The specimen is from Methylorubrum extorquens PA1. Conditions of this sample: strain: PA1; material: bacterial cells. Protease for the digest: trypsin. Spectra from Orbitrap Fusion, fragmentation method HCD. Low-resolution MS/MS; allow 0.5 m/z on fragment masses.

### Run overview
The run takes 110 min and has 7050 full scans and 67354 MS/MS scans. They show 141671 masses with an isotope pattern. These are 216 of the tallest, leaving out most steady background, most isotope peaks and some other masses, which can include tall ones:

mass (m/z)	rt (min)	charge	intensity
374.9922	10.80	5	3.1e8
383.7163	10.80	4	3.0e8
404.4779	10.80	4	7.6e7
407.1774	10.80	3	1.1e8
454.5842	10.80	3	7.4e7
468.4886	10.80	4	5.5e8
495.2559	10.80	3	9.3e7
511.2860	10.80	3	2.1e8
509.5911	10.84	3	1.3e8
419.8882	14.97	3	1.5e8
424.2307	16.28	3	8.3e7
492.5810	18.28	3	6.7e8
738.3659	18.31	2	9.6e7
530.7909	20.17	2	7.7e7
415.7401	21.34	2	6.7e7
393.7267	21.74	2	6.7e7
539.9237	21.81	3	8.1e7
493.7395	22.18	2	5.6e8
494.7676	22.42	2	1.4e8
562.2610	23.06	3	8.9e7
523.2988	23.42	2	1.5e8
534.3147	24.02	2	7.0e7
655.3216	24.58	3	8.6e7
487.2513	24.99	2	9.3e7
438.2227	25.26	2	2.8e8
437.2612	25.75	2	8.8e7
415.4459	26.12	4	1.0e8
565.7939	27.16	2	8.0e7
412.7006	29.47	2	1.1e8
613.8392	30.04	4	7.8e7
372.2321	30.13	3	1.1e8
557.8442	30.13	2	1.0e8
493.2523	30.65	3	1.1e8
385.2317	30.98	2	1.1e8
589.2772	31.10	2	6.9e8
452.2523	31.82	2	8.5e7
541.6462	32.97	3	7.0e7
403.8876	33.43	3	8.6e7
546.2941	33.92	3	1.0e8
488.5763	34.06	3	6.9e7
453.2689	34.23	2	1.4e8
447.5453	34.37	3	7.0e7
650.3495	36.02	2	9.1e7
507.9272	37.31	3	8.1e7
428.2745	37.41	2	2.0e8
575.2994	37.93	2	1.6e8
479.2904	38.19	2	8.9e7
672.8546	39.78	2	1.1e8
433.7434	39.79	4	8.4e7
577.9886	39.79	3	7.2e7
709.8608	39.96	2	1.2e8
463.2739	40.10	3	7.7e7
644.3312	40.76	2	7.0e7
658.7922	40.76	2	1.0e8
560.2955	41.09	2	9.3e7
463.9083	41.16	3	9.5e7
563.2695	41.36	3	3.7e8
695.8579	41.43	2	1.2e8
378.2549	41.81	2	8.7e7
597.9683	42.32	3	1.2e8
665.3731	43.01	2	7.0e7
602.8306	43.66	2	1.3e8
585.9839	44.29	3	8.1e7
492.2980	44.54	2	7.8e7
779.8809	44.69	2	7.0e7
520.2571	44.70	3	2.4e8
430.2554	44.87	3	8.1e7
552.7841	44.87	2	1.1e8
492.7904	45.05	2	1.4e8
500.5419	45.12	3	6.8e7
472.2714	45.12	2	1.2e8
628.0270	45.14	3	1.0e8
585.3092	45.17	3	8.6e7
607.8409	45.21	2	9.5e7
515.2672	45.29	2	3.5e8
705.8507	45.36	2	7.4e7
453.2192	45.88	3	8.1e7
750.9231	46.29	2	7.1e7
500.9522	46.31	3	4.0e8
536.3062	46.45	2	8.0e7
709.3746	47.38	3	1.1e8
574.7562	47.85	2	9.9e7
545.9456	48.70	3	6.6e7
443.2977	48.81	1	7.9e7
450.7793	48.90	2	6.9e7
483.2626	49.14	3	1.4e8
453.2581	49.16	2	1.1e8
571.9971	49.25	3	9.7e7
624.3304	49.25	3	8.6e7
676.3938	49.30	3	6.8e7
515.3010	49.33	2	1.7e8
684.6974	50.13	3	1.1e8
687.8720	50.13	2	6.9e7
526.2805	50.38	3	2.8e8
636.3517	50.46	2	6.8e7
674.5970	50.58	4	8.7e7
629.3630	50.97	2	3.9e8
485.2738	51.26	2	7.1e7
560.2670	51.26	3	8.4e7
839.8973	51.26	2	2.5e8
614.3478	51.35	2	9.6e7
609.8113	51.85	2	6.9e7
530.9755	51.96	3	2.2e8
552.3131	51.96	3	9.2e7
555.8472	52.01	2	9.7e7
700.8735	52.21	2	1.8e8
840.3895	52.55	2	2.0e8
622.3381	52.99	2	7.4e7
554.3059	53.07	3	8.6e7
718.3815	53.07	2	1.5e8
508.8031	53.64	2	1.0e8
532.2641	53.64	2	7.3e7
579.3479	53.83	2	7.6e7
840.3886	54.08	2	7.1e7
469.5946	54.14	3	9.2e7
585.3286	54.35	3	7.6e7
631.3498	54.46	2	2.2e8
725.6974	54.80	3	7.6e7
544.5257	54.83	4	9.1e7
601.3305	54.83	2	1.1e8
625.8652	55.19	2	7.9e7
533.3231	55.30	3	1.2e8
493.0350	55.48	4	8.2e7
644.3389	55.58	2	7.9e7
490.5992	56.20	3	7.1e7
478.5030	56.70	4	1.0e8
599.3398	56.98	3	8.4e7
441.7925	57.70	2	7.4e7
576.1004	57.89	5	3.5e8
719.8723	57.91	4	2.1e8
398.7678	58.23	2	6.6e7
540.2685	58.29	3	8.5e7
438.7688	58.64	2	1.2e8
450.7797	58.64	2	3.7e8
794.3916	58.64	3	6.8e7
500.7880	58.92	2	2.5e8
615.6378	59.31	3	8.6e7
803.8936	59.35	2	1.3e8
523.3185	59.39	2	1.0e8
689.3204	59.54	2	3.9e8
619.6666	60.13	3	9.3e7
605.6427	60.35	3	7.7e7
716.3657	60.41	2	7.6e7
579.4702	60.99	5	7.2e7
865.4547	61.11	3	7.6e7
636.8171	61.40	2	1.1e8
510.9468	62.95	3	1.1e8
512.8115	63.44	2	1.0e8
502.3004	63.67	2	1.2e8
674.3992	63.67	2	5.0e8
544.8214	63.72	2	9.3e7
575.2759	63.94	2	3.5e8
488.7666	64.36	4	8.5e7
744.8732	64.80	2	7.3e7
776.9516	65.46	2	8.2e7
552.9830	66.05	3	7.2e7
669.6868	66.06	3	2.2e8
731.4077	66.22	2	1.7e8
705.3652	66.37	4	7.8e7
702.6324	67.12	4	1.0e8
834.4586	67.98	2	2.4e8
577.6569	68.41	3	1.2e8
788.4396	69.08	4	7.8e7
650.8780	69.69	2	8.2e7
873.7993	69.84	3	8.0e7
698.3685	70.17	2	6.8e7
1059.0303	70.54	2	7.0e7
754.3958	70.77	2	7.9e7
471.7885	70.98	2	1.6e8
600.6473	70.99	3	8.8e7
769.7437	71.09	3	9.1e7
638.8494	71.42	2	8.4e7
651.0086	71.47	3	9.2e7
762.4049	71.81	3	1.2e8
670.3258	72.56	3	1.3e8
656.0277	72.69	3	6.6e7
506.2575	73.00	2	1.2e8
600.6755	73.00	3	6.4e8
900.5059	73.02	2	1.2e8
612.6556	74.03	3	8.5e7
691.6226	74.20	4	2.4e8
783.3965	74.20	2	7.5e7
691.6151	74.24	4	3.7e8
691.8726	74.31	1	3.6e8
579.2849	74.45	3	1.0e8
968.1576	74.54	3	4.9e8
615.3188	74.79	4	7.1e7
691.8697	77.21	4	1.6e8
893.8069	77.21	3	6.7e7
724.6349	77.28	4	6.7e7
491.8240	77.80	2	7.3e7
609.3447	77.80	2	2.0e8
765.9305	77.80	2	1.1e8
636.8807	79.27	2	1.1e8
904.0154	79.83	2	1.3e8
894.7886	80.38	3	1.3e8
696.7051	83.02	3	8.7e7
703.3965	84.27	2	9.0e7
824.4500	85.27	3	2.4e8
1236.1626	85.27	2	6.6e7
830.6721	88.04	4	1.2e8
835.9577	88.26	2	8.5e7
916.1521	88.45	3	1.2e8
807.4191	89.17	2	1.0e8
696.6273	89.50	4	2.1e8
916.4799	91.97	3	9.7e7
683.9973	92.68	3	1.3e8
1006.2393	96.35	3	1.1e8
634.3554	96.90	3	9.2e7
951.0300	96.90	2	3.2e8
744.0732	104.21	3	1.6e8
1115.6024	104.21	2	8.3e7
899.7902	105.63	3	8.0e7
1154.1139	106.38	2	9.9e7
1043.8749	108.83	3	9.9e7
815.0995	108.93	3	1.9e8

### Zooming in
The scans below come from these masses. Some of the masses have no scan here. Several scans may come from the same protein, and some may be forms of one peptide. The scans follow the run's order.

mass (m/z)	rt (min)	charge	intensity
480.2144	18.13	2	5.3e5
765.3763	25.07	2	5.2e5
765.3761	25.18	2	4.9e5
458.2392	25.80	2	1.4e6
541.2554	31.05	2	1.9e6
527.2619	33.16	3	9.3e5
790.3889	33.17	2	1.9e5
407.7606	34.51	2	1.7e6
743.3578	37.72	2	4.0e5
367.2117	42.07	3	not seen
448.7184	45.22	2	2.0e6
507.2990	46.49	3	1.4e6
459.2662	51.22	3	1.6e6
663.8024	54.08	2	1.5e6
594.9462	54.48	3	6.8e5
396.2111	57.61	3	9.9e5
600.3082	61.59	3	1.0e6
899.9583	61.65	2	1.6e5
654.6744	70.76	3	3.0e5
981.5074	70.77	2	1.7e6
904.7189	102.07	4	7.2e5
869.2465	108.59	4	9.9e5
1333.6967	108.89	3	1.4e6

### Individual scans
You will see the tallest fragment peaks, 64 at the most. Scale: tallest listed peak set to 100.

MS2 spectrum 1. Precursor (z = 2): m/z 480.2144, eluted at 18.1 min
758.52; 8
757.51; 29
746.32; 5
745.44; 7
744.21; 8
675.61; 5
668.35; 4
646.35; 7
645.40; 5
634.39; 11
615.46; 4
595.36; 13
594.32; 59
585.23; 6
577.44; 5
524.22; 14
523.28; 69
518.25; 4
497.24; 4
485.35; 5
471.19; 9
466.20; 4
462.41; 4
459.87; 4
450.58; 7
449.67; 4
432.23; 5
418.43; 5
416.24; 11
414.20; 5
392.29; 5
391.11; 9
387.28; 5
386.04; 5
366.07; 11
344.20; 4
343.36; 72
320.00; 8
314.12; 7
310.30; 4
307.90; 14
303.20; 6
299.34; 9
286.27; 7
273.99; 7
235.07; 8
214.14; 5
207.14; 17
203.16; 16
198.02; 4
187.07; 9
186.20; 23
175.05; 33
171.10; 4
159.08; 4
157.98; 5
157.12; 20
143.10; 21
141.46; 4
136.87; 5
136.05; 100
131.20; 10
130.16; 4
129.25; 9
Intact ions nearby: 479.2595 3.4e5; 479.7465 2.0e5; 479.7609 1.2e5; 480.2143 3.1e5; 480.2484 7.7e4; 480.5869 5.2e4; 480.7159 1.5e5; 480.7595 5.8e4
Peak labels: 136.05 Y immonium | 157.12 y1-H2O | 175.05 y1 or a2 | 203.16 b2 | 303.20 y2 | 366.07 b3 | 471.19 p-H2O 2+ | 523.28 y4 | 524.22 y4 isotope | 594.32 y5 | 595.36 y5 isotope | 757.51 y6 | 758.52 y6 isotope
Leading candidate: SDYAGYQR, 0.99
Protein: Trehalose-6-phosphate synthase (otsA, A0A1S1P7S5, Methylorubrum extorquens)

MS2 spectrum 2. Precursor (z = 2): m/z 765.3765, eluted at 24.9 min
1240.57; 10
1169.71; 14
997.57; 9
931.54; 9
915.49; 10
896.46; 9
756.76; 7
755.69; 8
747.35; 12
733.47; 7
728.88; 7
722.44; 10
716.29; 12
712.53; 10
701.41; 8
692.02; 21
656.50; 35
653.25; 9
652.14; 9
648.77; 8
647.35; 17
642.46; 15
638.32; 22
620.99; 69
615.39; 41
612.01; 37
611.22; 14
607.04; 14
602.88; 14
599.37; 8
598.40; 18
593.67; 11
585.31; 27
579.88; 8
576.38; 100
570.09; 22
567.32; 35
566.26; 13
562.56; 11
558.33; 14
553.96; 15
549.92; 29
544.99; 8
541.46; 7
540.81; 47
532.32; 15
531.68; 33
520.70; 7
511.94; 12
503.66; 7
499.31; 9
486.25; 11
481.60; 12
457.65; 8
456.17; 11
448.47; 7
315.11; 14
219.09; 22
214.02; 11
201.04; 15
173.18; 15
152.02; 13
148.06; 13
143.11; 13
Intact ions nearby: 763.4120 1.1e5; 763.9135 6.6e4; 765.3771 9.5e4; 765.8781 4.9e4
Peak labels: 148.06 y1 | 173.18 a2 | 201.04 b2 | 219.09 y2 | 486.25 b4 | 549.92 b10 2+ | 598.40 b5-NH3 | 599.37 b5-NH3 isotope | 615.39 b5 | 620.99 b12 2+ | 656.50 b13 2+ or y13-H2O 2+ | 692.02 b14 2+ | 712.53 b6 | 896.46 b8 | 915.49 y10 | 997.57 b9 | 1169.71 b11 | 1240.57 b12
Leading candidate: TVEREPPSTTAAAAE, 0.99
Protein: Trehalose-6-phosphate synthase (otsA, A0A1S1P7S5, Methylorubrum extorquens)

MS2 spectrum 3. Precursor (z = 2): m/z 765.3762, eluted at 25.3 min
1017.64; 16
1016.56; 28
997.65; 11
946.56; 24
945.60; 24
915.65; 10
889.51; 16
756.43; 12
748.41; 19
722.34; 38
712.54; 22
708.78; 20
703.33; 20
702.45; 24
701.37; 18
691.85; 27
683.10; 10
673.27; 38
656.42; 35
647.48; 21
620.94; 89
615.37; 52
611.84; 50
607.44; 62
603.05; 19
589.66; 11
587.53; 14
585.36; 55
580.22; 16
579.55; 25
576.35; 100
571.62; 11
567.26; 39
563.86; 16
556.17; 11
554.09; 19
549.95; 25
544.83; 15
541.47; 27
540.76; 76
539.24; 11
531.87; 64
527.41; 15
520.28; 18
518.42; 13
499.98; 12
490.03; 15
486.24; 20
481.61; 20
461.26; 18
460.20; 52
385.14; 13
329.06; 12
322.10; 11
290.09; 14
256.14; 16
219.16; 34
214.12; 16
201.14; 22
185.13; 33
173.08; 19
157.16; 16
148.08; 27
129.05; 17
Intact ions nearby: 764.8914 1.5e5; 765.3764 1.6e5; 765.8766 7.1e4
Same precursor as scan 2 and at about the same time. Shared peaks include scan 2's b4, b5, b6, b9, b12 2+, y1, y2 and y10.
Peak labels: 148.08 y1 | 173.08 a2 | 201.14 b2 | 219.16 y2 | 290.09 y3 | 486.24 b4 | 585.36 b11 2+ | 615.37 b5 | 620.94 b12 2+ | 656.42 b13 2+ or y13-H2O 2+ | 712.54 b6 | 756.43 p-H2O 2+ | 915.65 y10 | 997.65 b9
Leading candidate: TVEREPPSTTAAAAE, 0.99
Protein: Trehalose-6-phosphate synthase (otsA, A0A1S1P7S5, Methylorubrum extorquens)

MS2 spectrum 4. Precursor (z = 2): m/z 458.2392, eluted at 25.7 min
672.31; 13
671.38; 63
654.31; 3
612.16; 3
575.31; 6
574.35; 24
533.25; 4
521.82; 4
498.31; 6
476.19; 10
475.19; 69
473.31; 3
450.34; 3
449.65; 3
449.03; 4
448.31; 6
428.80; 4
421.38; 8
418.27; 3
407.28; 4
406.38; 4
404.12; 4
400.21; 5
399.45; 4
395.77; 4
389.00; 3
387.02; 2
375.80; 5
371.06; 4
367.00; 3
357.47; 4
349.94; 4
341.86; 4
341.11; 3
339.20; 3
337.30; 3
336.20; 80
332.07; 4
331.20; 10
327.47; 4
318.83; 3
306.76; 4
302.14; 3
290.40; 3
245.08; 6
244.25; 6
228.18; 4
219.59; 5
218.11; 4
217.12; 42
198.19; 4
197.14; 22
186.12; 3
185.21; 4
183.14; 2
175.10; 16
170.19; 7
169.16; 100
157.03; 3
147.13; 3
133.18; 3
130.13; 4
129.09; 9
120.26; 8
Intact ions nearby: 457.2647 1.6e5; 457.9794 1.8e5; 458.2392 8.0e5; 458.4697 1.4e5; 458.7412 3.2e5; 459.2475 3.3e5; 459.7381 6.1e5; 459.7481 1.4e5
Peak labels: 175.10 y1 | 217.12 a2 | 336.20 y6 2+ | 404.12 y3 | 475.19 y4 | 476.19 y4 isotope | 574.35 y5 | 575.31 y5 isotope | 654.31 y6-NH3 | 671.38 y6 | 672.31 y6 isotope
Leading candidate: LMPVANDR, 0.99
Protein: Beta-ketoacyl-ACP synthase (KEC54_26090, A0AAX3WDR4, Methylorubrum extorquens)

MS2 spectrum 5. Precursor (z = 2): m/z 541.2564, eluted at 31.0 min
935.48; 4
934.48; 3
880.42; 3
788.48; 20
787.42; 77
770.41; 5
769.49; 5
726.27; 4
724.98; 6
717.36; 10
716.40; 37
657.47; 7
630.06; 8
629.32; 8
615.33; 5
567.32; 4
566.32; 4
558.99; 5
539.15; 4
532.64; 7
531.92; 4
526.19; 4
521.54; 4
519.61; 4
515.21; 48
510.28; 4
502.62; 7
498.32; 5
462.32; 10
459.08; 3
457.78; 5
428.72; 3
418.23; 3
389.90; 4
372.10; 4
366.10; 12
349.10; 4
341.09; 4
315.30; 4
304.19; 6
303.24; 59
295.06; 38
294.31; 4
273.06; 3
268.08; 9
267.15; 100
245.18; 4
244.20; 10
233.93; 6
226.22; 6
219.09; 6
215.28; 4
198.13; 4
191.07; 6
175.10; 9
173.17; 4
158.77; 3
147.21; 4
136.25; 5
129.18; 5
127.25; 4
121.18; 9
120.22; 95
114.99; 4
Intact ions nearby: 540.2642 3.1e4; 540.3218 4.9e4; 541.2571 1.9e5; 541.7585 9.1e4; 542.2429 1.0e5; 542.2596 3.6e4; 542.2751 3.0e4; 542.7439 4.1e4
Peak labels: 175.10 y1 | 267.15 a2 | 295.06 b2 | 303.24 y2 | 366.10 b3 | 418.23 y3 | 498.32 y4-NH3 | 515.21 y4 | 567.32 b5 | 629.32 y5 | 716.40 y6 | 717.36 y6 isotope | 770.41 y7-NH3 | 787.42 y7 | 788.48 y7 isotope | 934.48 y8
Leading candidate: FFASNPDQR, 0.99
Protein: Trehalose-6-phosphate synthase (otsA, A0A1S1P7S5, Methylorubrum extorquens)

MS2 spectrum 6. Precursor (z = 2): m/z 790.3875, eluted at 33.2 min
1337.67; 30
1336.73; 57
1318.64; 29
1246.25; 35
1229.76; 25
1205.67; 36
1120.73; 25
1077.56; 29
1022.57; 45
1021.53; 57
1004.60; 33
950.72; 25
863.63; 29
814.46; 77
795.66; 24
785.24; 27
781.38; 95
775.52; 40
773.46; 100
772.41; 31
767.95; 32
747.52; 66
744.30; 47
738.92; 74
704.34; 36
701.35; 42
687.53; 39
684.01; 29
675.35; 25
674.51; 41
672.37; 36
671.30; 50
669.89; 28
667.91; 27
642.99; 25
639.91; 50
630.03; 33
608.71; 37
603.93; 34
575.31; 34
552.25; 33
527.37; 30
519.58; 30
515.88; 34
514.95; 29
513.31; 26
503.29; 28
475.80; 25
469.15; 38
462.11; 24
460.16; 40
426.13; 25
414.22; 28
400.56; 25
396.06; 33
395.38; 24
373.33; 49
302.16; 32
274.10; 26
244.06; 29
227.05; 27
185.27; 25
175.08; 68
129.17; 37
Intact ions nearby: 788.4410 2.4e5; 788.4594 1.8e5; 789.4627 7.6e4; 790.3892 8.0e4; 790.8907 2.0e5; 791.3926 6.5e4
Peak labels: 175.08 y1 | 227.05 b2-NH3 | 244.06 b2 | 460.16 b4 | 503.29 y4 | 781.38 p-H2O 2+ | 785.24 b7 | 795.66 y6 | 1021.53 y8 | 1022.57 y8 isotope | 1077.56 b9 | 1120.73 y9 | 1205.67 b10 | 1318.64 b11 | 1336.73 y11 | 1337.67 y11 isotope
Leading candidate: SRSEVPEYEQLSR, 0.99
Protein: Trehalose-6-phosphate synthase (otsA, A0A1S1P7S5, Methylorubrum extorquens)

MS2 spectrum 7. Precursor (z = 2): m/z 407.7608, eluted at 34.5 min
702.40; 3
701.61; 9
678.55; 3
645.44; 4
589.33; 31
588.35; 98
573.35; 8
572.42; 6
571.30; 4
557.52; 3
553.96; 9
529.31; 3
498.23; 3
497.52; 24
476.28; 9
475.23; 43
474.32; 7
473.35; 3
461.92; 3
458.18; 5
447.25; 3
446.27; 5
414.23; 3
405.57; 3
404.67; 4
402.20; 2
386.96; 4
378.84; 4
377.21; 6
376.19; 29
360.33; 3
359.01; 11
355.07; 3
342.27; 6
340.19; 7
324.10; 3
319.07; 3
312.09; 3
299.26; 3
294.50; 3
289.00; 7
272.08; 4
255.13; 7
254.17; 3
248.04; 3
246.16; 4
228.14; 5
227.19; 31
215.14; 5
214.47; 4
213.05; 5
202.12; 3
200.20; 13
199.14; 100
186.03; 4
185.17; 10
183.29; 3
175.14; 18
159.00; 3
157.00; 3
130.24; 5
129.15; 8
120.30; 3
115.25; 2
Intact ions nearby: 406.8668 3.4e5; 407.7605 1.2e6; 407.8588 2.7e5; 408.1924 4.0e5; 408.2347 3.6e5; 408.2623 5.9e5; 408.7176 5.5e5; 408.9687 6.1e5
Peak labels: 175.14 y1 | 199.14 a2 | 227.19 b2 | 340.19 b3 | 376.19 y3 | 377.21 y3 isotope | 458.18 y4-NH3 | 475.23 y4 | 476.28 y4 isotope | 571.30 y5-NH3 | 588.35 y5 | 589.33 y5 isotope | 701.61 y6
Leading candidate: LIIVSNR, 0.99
Protein: Trehalose-6-phosphate synthase (otsA, A0A1S1P7S5, Methylorubrum extorquens)

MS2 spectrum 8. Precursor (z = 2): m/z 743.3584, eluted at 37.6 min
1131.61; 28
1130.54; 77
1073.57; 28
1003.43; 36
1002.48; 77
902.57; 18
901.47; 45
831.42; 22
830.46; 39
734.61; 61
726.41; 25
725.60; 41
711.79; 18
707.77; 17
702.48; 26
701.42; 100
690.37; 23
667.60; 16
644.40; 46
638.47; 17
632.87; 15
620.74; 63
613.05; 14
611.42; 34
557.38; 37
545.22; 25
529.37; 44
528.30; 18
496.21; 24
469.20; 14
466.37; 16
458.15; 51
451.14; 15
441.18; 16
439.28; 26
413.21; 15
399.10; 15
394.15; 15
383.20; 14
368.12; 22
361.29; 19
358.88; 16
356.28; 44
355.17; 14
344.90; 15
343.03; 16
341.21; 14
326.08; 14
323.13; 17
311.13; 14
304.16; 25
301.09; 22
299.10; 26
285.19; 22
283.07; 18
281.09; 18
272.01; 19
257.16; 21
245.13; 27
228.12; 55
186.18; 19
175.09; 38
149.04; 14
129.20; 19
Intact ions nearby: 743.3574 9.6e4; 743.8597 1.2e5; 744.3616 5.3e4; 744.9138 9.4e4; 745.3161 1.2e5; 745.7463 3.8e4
Peak labels: 129.20 b2 | 175.09 y1 | 228.12 b3 | 304.16 y2 | 356.28 b4 | 413.21 b5 | 466.37 b6-H2O | 638.47 b8-H2O | 644.40 y5 | 701.42 y6 | 702.48 y6 isotope | 734.61 p-H2O 2+ | 830.46 y7 | 831.42 y7 isotope | 901.47 y8 | 902.57 y8 isotope | 1002.48 y9 | 1003.43 y9 isotope | 1073.57 y10 | 1130.54 y11 | 1131.61 y11 isotope
Leading candidate: AGVQGATAEGPGWER, 0.99
Protein: ATP-binding protein (KEC54_18910, A0AAX3WAJ5, Methylorubrum extorquens)

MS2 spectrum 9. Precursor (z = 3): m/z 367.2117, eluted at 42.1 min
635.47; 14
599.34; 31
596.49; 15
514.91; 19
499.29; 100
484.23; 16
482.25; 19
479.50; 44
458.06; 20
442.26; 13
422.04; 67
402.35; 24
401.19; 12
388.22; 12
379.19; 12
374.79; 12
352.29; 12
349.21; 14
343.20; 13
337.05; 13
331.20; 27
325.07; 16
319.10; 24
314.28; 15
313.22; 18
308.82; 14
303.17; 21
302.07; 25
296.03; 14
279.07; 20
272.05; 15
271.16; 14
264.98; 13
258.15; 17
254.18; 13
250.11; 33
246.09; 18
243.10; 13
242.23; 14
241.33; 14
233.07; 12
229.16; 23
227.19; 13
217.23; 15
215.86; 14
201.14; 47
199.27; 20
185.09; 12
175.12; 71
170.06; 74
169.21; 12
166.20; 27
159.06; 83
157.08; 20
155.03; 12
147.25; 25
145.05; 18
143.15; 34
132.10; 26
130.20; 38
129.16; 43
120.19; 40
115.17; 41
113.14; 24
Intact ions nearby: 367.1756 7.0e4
Peak labels: 115.17 a2 | 143.15 b2 | 175.12 y1 | 258.15 b3 | 271.16 b6 2+ | 308.82 y5 2+ | 331.20 y2 | 422.04 y7 2+ | 479.50 y8 2+ | 484.23 b5 | 514.91 y9 2+
Leading candidate: AADLLGLDRR, 0.95
Protein: ATP-binding protein (KEC54_18910, A0AAX3WAJ5, Methylorubrum extorquens)

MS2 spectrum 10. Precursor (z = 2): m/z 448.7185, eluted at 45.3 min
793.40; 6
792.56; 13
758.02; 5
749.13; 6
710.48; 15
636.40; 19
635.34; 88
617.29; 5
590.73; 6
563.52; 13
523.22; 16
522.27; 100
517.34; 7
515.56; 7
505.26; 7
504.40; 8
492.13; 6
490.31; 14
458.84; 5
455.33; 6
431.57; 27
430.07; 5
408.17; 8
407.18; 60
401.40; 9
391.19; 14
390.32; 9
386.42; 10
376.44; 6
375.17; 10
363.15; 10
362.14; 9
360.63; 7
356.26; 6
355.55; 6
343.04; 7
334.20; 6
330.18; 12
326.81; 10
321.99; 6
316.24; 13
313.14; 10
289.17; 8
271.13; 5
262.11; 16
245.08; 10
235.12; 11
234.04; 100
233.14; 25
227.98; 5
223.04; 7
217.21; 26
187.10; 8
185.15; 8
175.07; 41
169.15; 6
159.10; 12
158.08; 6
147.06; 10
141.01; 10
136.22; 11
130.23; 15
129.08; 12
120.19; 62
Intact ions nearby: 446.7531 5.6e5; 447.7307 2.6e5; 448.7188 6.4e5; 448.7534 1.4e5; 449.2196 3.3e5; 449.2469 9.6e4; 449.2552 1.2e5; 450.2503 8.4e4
Peak labels: 120.19 F immonium | 158.08 y1-NH3 | 175.07 y1 | 234.04 a2 | 245.08 b2-NH3 | 262.11 b2 | 289.17 y2-NH3 | 375.17 b3 | 407.18 y3 | 408.17 y3 isotope | 490.31 b4 | 522.27 y4 | 523.22 y4 isotope | 617.29 y5-H2O | 635.34 y5 | 636.40 y5 isotope
Leading candidate: NFIDTMR, 0.90
Protein: Trehalose-6-phosphate synthase (otsA, A0A1S1P7S5, Methylorubrum extorquens)

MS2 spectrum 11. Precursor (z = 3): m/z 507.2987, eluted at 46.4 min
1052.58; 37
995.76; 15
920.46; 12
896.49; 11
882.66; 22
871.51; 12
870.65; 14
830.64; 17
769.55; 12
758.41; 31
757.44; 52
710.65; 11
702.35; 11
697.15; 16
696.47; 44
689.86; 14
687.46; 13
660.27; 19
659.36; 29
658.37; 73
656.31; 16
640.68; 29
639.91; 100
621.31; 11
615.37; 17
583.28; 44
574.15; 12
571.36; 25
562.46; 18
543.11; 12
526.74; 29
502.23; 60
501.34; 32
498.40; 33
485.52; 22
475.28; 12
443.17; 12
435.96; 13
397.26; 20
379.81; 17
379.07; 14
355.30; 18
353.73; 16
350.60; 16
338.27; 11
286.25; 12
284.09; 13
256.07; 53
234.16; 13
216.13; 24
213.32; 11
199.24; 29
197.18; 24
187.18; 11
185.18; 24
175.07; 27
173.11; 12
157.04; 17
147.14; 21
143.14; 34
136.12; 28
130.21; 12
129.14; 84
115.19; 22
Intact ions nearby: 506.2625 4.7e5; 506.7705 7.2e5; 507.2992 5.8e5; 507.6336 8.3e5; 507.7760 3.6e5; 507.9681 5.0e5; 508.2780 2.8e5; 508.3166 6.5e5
Peak labels: 129.14 y1-H2O | 136.12 Y immonium | 147.14 y1 | 199.24 y3 2+ | 216.13 y2-H2O | 234.16 y2 | 338.27 b3-NH3 | 355.30 b3 | 397.26 y3 | 498.40 y8 2+ | 501.34 p-H2O 3+ | 526.74 y9 2+ | 562.46 b10 2+ | 583.28 y10 2+ | 639.91 y11 2+ | 687.46 b12 2+ or y12-H2O 2+ | 696.47 y12 2+ | 896.49 y7 | 1052.58 y9
Leading candidate: KLLIGVDRLDYSK, 0.99
Protein: Trehalose-6-phosphate synthase (otsA, A0A1S1P7S5, Methylorubrum extorquens)

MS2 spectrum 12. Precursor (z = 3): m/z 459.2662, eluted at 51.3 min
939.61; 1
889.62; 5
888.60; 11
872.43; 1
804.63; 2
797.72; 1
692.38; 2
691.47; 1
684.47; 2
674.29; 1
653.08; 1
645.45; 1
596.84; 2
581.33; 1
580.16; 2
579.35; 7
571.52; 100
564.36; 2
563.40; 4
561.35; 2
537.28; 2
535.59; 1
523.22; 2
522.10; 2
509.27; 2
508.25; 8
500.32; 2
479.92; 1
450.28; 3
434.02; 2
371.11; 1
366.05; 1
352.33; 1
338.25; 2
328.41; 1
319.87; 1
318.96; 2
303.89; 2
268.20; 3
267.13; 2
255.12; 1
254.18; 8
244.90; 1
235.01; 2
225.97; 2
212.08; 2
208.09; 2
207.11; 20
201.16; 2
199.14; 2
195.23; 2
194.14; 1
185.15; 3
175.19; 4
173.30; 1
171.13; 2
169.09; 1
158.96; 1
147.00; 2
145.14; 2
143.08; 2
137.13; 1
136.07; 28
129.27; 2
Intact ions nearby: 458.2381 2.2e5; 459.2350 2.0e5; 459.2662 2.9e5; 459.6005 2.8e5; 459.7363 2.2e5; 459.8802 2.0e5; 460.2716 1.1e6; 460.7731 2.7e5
Peak labels: 136.07 Y immonium | 175.19 y1 | 207.11 a2 | 338.25 y2 | 508.25 y4 | 509.27 y4 isotope | 571.52 y10 2+ | 579.35 y5 | 580.16 y5 isotope | 684.47 b6 | 888.60 y8 | 889.62 y8 isotope
Leading candidate: AYPRPVLAGLYR, 0.99
Protein: Trehalose-6-phosphate synthase (otsA, A0A1S1P7S5, Methylorubrum extorquens)

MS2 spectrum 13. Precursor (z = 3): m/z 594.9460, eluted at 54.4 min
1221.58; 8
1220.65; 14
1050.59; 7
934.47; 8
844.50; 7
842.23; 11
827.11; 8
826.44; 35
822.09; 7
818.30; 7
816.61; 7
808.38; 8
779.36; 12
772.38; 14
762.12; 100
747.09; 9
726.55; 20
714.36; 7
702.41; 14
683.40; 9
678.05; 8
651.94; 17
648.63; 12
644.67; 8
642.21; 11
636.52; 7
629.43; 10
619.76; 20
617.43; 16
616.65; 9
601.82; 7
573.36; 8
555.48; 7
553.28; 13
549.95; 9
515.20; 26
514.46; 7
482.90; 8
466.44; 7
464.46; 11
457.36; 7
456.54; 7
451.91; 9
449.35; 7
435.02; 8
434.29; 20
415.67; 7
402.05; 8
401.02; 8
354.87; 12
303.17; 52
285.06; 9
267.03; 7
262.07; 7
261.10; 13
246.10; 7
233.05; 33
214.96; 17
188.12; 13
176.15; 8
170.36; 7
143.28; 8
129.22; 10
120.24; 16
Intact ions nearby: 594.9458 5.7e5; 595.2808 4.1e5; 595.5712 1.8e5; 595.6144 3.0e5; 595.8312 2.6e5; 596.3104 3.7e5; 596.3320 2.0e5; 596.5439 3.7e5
Relative to scan 5, the neutral mass is about 701.32 Da heavier. The peaks in common include scan 5's y2, y4, y5 and y8.
Peak labels: 120.24 F immonium | 233.05 a2 | 261.10 b2 | 303.17 y2 | 451.91 y11 3+ | 515.20 y4 | 619.76 y10 2+ | 629.43 y5 | 683.40 b12 2+ | 702.41 b6 | 726.55 y12 2+ | 762.12 y13 2+ | 826.44 y14 2+ | 934.47 y8
Leading candidate: MEAVDRFFASNPDQR, 0.99
Protein: Trehalose-6-phosphate synthase (otsA, A0A1S1P7S5, Methylorubrum extorquens)

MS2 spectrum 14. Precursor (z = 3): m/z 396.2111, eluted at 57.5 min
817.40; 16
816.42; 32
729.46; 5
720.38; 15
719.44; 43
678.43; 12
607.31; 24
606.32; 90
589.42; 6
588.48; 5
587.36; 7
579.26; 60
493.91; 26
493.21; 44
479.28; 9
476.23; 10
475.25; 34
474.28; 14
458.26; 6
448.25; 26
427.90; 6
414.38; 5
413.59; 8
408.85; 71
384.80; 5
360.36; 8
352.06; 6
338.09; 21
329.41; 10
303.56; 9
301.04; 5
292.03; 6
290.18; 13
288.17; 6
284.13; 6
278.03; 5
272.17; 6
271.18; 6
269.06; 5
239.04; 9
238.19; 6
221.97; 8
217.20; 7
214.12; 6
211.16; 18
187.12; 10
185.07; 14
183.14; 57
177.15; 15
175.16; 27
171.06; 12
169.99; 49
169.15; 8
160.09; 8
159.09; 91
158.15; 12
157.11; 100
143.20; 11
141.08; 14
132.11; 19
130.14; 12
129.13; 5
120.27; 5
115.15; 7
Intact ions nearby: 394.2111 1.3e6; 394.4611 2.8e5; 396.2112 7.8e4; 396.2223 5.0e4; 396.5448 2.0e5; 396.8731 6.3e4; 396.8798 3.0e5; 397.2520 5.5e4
Peak labels: 157.11 a2 or y1-H2O | 159.09 W immonium | 175.16 y1 | 185.07 b2 | 238.19 y3 2+ | 303.56 y4 2+ | 338.09 y2 | 360.36 y5 2+ | 408.85 y6 2+ | 458.26 y3-NH3 | 475.25 y3 | 476.23 y3 isotope | 606.32 y4 | 607.31 y4 isotope | 719.44 y5 | 720.38 y5 isotope | 816.42 y6 | 817.40 y6 isotope
Leading candidate: ALWPIMHYR, 0.99
Protein: Trehalose-6-phosphate synthase (otsA, A0A1S1P7S5, Methylorubrum extorquens)

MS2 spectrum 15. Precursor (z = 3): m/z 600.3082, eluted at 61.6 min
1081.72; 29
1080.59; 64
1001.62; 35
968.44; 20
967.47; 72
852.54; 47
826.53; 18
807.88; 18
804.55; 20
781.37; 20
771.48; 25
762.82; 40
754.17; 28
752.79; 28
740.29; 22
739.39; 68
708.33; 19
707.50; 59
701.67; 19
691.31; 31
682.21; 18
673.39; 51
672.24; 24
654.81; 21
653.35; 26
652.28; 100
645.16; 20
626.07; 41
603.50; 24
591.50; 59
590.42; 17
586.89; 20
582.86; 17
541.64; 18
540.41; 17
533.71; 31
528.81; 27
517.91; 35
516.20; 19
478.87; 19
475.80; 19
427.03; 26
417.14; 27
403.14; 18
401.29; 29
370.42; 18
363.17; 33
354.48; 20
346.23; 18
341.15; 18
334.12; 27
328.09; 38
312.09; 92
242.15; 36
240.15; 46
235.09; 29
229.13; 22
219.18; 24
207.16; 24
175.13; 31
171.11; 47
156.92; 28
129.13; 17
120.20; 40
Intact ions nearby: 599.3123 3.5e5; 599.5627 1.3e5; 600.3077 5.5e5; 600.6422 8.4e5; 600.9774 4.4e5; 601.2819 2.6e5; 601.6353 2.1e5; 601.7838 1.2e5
Peak labels: 175.13 y1 | 240.15 b3-H2O | 312.09 y2 | 370.42 y6 2+ | 590.42 y10 2+ | 626.07 y11 2+ | 652.28 y5 | 653.35 y5 isotope | 707.50 y12 2+ | 739.39 y6 | 740.29 y6 isotope | 771.48 y13 2+ | 852.54 y7 | 967.47 y8 | 968.44 y8 isotope | 1080.59 y9 | 1081.72 y9 isotope
Leading candidate: GSIQYAVLDLSPQDHR, 0.99
Protein: Trehalose-6-phosphate synthase (otsA, A0A1S1P7S5, Methylorubrum extorquens)

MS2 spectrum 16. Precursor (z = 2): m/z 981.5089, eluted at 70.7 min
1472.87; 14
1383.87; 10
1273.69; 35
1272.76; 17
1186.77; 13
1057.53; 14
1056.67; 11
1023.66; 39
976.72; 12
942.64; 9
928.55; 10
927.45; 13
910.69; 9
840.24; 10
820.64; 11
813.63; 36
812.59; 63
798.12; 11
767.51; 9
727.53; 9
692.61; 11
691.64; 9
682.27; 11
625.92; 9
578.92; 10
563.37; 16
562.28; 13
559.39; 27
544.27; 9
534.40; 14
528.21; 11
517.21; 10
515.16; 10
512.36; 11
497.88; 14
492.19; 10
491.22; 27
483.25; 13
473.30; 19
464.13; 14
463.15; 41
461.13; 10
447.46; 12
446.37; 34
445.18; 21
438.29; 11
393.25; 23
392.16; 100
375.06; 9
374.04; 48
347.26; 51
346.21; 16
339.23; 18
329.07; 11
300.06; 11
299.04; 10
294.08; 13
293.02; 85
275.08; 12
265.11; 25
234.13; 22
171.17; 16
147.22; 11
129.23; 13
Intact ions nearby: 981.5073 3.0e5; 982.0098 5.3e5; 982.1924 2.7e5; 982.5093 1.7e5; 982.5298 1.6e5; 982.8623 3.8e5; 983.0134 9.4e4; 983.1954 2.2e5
Peak labels: 147.22 y1 | 234.13 y2 | 265.11 a2 | 275.08 b2-H2O | 293.02 b2 | 347.26 y3 | 374.04 b3-H2O | 375.06 b3-H2O isotope | 392.16 b3 | 393.25 b3 isotope | 446.37 y4 | 447.46 y4 isotope | 473.30 b4-H2O | 491.22 b4 | 492.19 b4 isotope | 544.27 b5-H2O | 559.39 y5 | 562.28 b5 | 812.59 y8 | 813.63 y8 isotope | 927.45 y9 | 1056.67 y10 | 1272.76 y12
Leading candidate: EYVVAQSEEDPGVLVLSK, 0.99
Protein: Trehalose-6-phosphate synthase (otsA, A0A1S1P7S5, Methylorubrum extorquens)

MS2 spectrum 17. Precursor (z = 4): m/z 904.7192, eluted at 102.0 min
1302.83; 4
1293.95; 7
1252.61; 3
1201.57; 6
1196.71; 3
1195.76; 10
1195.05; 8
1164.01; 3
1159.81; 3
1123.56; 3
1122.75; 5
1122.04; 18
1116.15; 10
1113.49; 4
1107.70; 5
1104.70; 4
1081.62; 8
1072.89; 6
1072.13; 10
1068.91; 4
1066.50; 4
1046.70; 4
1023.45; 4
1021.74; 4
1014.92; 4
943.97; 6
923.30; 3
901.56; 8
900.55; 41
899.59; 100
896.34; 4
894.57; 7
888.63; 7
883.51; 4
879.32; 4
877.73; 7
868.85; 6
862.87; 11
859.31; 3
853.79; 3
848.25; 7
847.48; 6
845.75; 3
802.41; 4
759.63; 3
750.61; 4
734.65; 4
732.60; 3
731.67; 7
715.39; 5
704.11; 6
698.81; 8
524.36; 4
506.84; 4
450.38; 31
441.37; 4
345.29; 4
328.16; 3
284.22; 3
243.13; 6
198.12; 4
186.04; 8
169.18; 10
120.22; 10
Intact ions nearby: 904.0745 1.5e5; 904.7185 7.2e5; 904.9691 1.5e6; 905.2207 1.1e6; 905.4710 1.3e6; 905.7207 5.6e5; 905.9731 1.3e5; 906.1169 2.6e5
Peak labels: 120.22 F immonium | 169.18 b2-NH3 | 186.04 b2 | 243.13 b3 | 450.38 y8 2+ | 524.36 b6-NH3 | 731.67 y6 | 732.60 y6 isotope | 899.59 y8 | 1072.13 b20 2+ | 1122.04 b21 2+ | 1195.05 b22 2+ | 1302.83 b24 2+
Leading candidate: GQGIANPIGYFHHIPWPAADVFNTLPASNELLR, 0.90
Protein: Trehalose-6-phosphate synthase (otsA, A0A1S1P7S5, Methylorubrum extorquens)

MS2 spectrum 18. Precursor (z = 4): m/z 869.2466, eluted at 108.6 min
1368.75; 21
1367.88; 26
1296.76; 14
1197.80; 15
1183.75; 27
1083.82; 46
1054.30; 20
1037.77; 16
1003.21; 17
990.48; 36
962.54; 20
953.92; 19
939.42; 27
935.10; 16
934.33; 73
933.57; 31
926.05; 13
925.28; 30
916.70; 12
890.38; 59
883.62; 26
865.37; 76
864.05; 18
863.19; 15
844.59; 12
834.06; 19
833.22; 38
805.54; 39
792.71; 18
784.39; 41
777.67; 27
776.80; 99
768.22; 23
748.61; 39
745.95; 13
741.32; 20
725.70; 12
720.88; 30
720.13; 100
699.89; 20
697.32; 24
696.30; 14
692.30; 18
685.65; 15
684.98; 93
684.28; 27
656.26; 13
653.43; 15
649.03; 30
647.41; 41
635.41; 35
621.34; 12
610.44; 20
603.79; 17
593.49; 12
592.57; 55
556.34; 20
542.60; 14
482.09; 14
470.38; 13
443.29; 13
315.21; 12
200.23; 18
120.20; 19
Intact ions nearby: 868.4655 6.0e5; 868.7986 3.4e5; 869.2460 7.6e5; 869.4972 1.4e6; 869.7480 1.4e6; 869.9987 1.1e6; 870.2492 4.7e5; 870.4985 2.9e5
Peak labels: 120.20 F immonium | 315.21 y3-H2O | 542.60 y11 2+ | 592.57 b10 2+ | 647.41 y7 | 649.03 b11 2+ | 656.26 y13 2+ | 720.13 y15 2+ | 748.61 b13 2+ | 776.80 y16 2+ | 784.39 y8 | 833.22 y17 2+ | 883.62 y9 | 890.38 y18 2+ | 933.57 y19 2+ | 962.54 b27 3+ or b17 2+ | 990.48 y20 2+ | 1054.30 y21 2+ or b19 2+ | 1083.82 y11 | 1183.75 b10 | 1296.76 b11 | 1367.88 y14 or b12
Leading candidate: LLNDLRPTLFLAQLSNLLAGNISIVHGVTGASR, 0.99
Protein: Beta-ketoacyl-ACP synthase (KEC54_26090, A0AAX3WDR4, Methylorubrum extorquens)

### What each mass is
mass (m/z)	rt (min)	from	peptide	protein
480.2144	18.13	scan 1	SDYAGYQR	otsA
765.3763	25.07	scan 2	TVEREPPSTTAAAAE	otsA
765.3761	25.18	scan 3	TVEREPPSTTAAAAE	otsA
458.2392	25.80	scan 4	LMPVANDR	Beta-ketoacyl-ACP synthase (A0AAX3WDR4)
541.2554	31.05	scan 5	FFASNPDQR	otsA
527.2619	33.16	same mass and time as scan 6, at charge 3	SRSEVPEYEQLSR	otsA
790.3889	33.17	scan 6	SRSEVPEYEQLSR	otsA
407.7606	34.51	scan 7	LIIVSNR	otsA
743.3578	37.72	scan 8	AGVQGATAEGPGWER	ATP-binding protein (A0AAX3WAJ5)
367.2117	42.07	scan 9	AADLLGLDRR	ATP-binding protein (A0AAX3WAJ5)
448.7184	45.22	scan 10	NFIDTMR	otsA
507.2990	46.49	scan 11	KLLIGVDRLDYSK	otsA
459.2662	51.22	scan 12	AYPRPVLAGLYR	otsA
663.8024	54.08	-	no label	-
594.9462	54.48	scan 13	MEAVDRFFASNPDQR	otsA
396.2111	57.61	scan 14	ALWPIMHYR	otsA
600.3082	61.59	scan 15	GSIQYAVLDLSPQDHR	otsA
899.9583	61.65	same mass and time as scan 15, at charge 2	GSIQYAVLDLSPQDHR	otsA
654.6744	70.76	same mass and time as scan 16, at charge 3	EYVVAQSEEDPGVLVLSK	otsA
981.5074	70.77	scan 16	EYVVAQSEEDPGVLVLSK	otsA
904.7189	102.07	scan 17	GQGIANPIGYFHHIPWPAADVFNTLPASNELLR	otsA
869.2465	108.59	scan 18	LLNDLRPTLFLAQLSNLLAGNISIVHGVTGASR	Beta-ketoacyl-ACP synthase (A0AAX3WDR4)
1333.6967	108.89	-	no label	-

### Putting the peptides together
- Scans 1, 2, 3, 5, 6, 7, 10, 11, 12, 13, 14, 15, 16 and 17: 13 peptides of Trehalose-6-phosphate synthase (otsA, A0A1S1P7S5, Methylorubrum extorquens). These scans cover residues 4-10, 62-77, 87-95, 104-111, 146-178, 200-206, 260-272, 278-292, 304-316, 343-354, 374-391 and 460-474 of its 474 residues.
- Scans 4 and 18: 2 peptides of Beta-ketoacyl-ACP synthase (KEC54_26090, A0AAX3WDR4, Methylorubrum extorquens). These scans cover residues 142-174 and 272-279 of its 386 residues.
- Scans 8 and 9: 2 peptides of ATP-binding protein (KEC54_18910, A0AAX3WAJ5, Methylorubrum extorquens). These scans cover residues 211-220 and 387-401 of its 499 residues.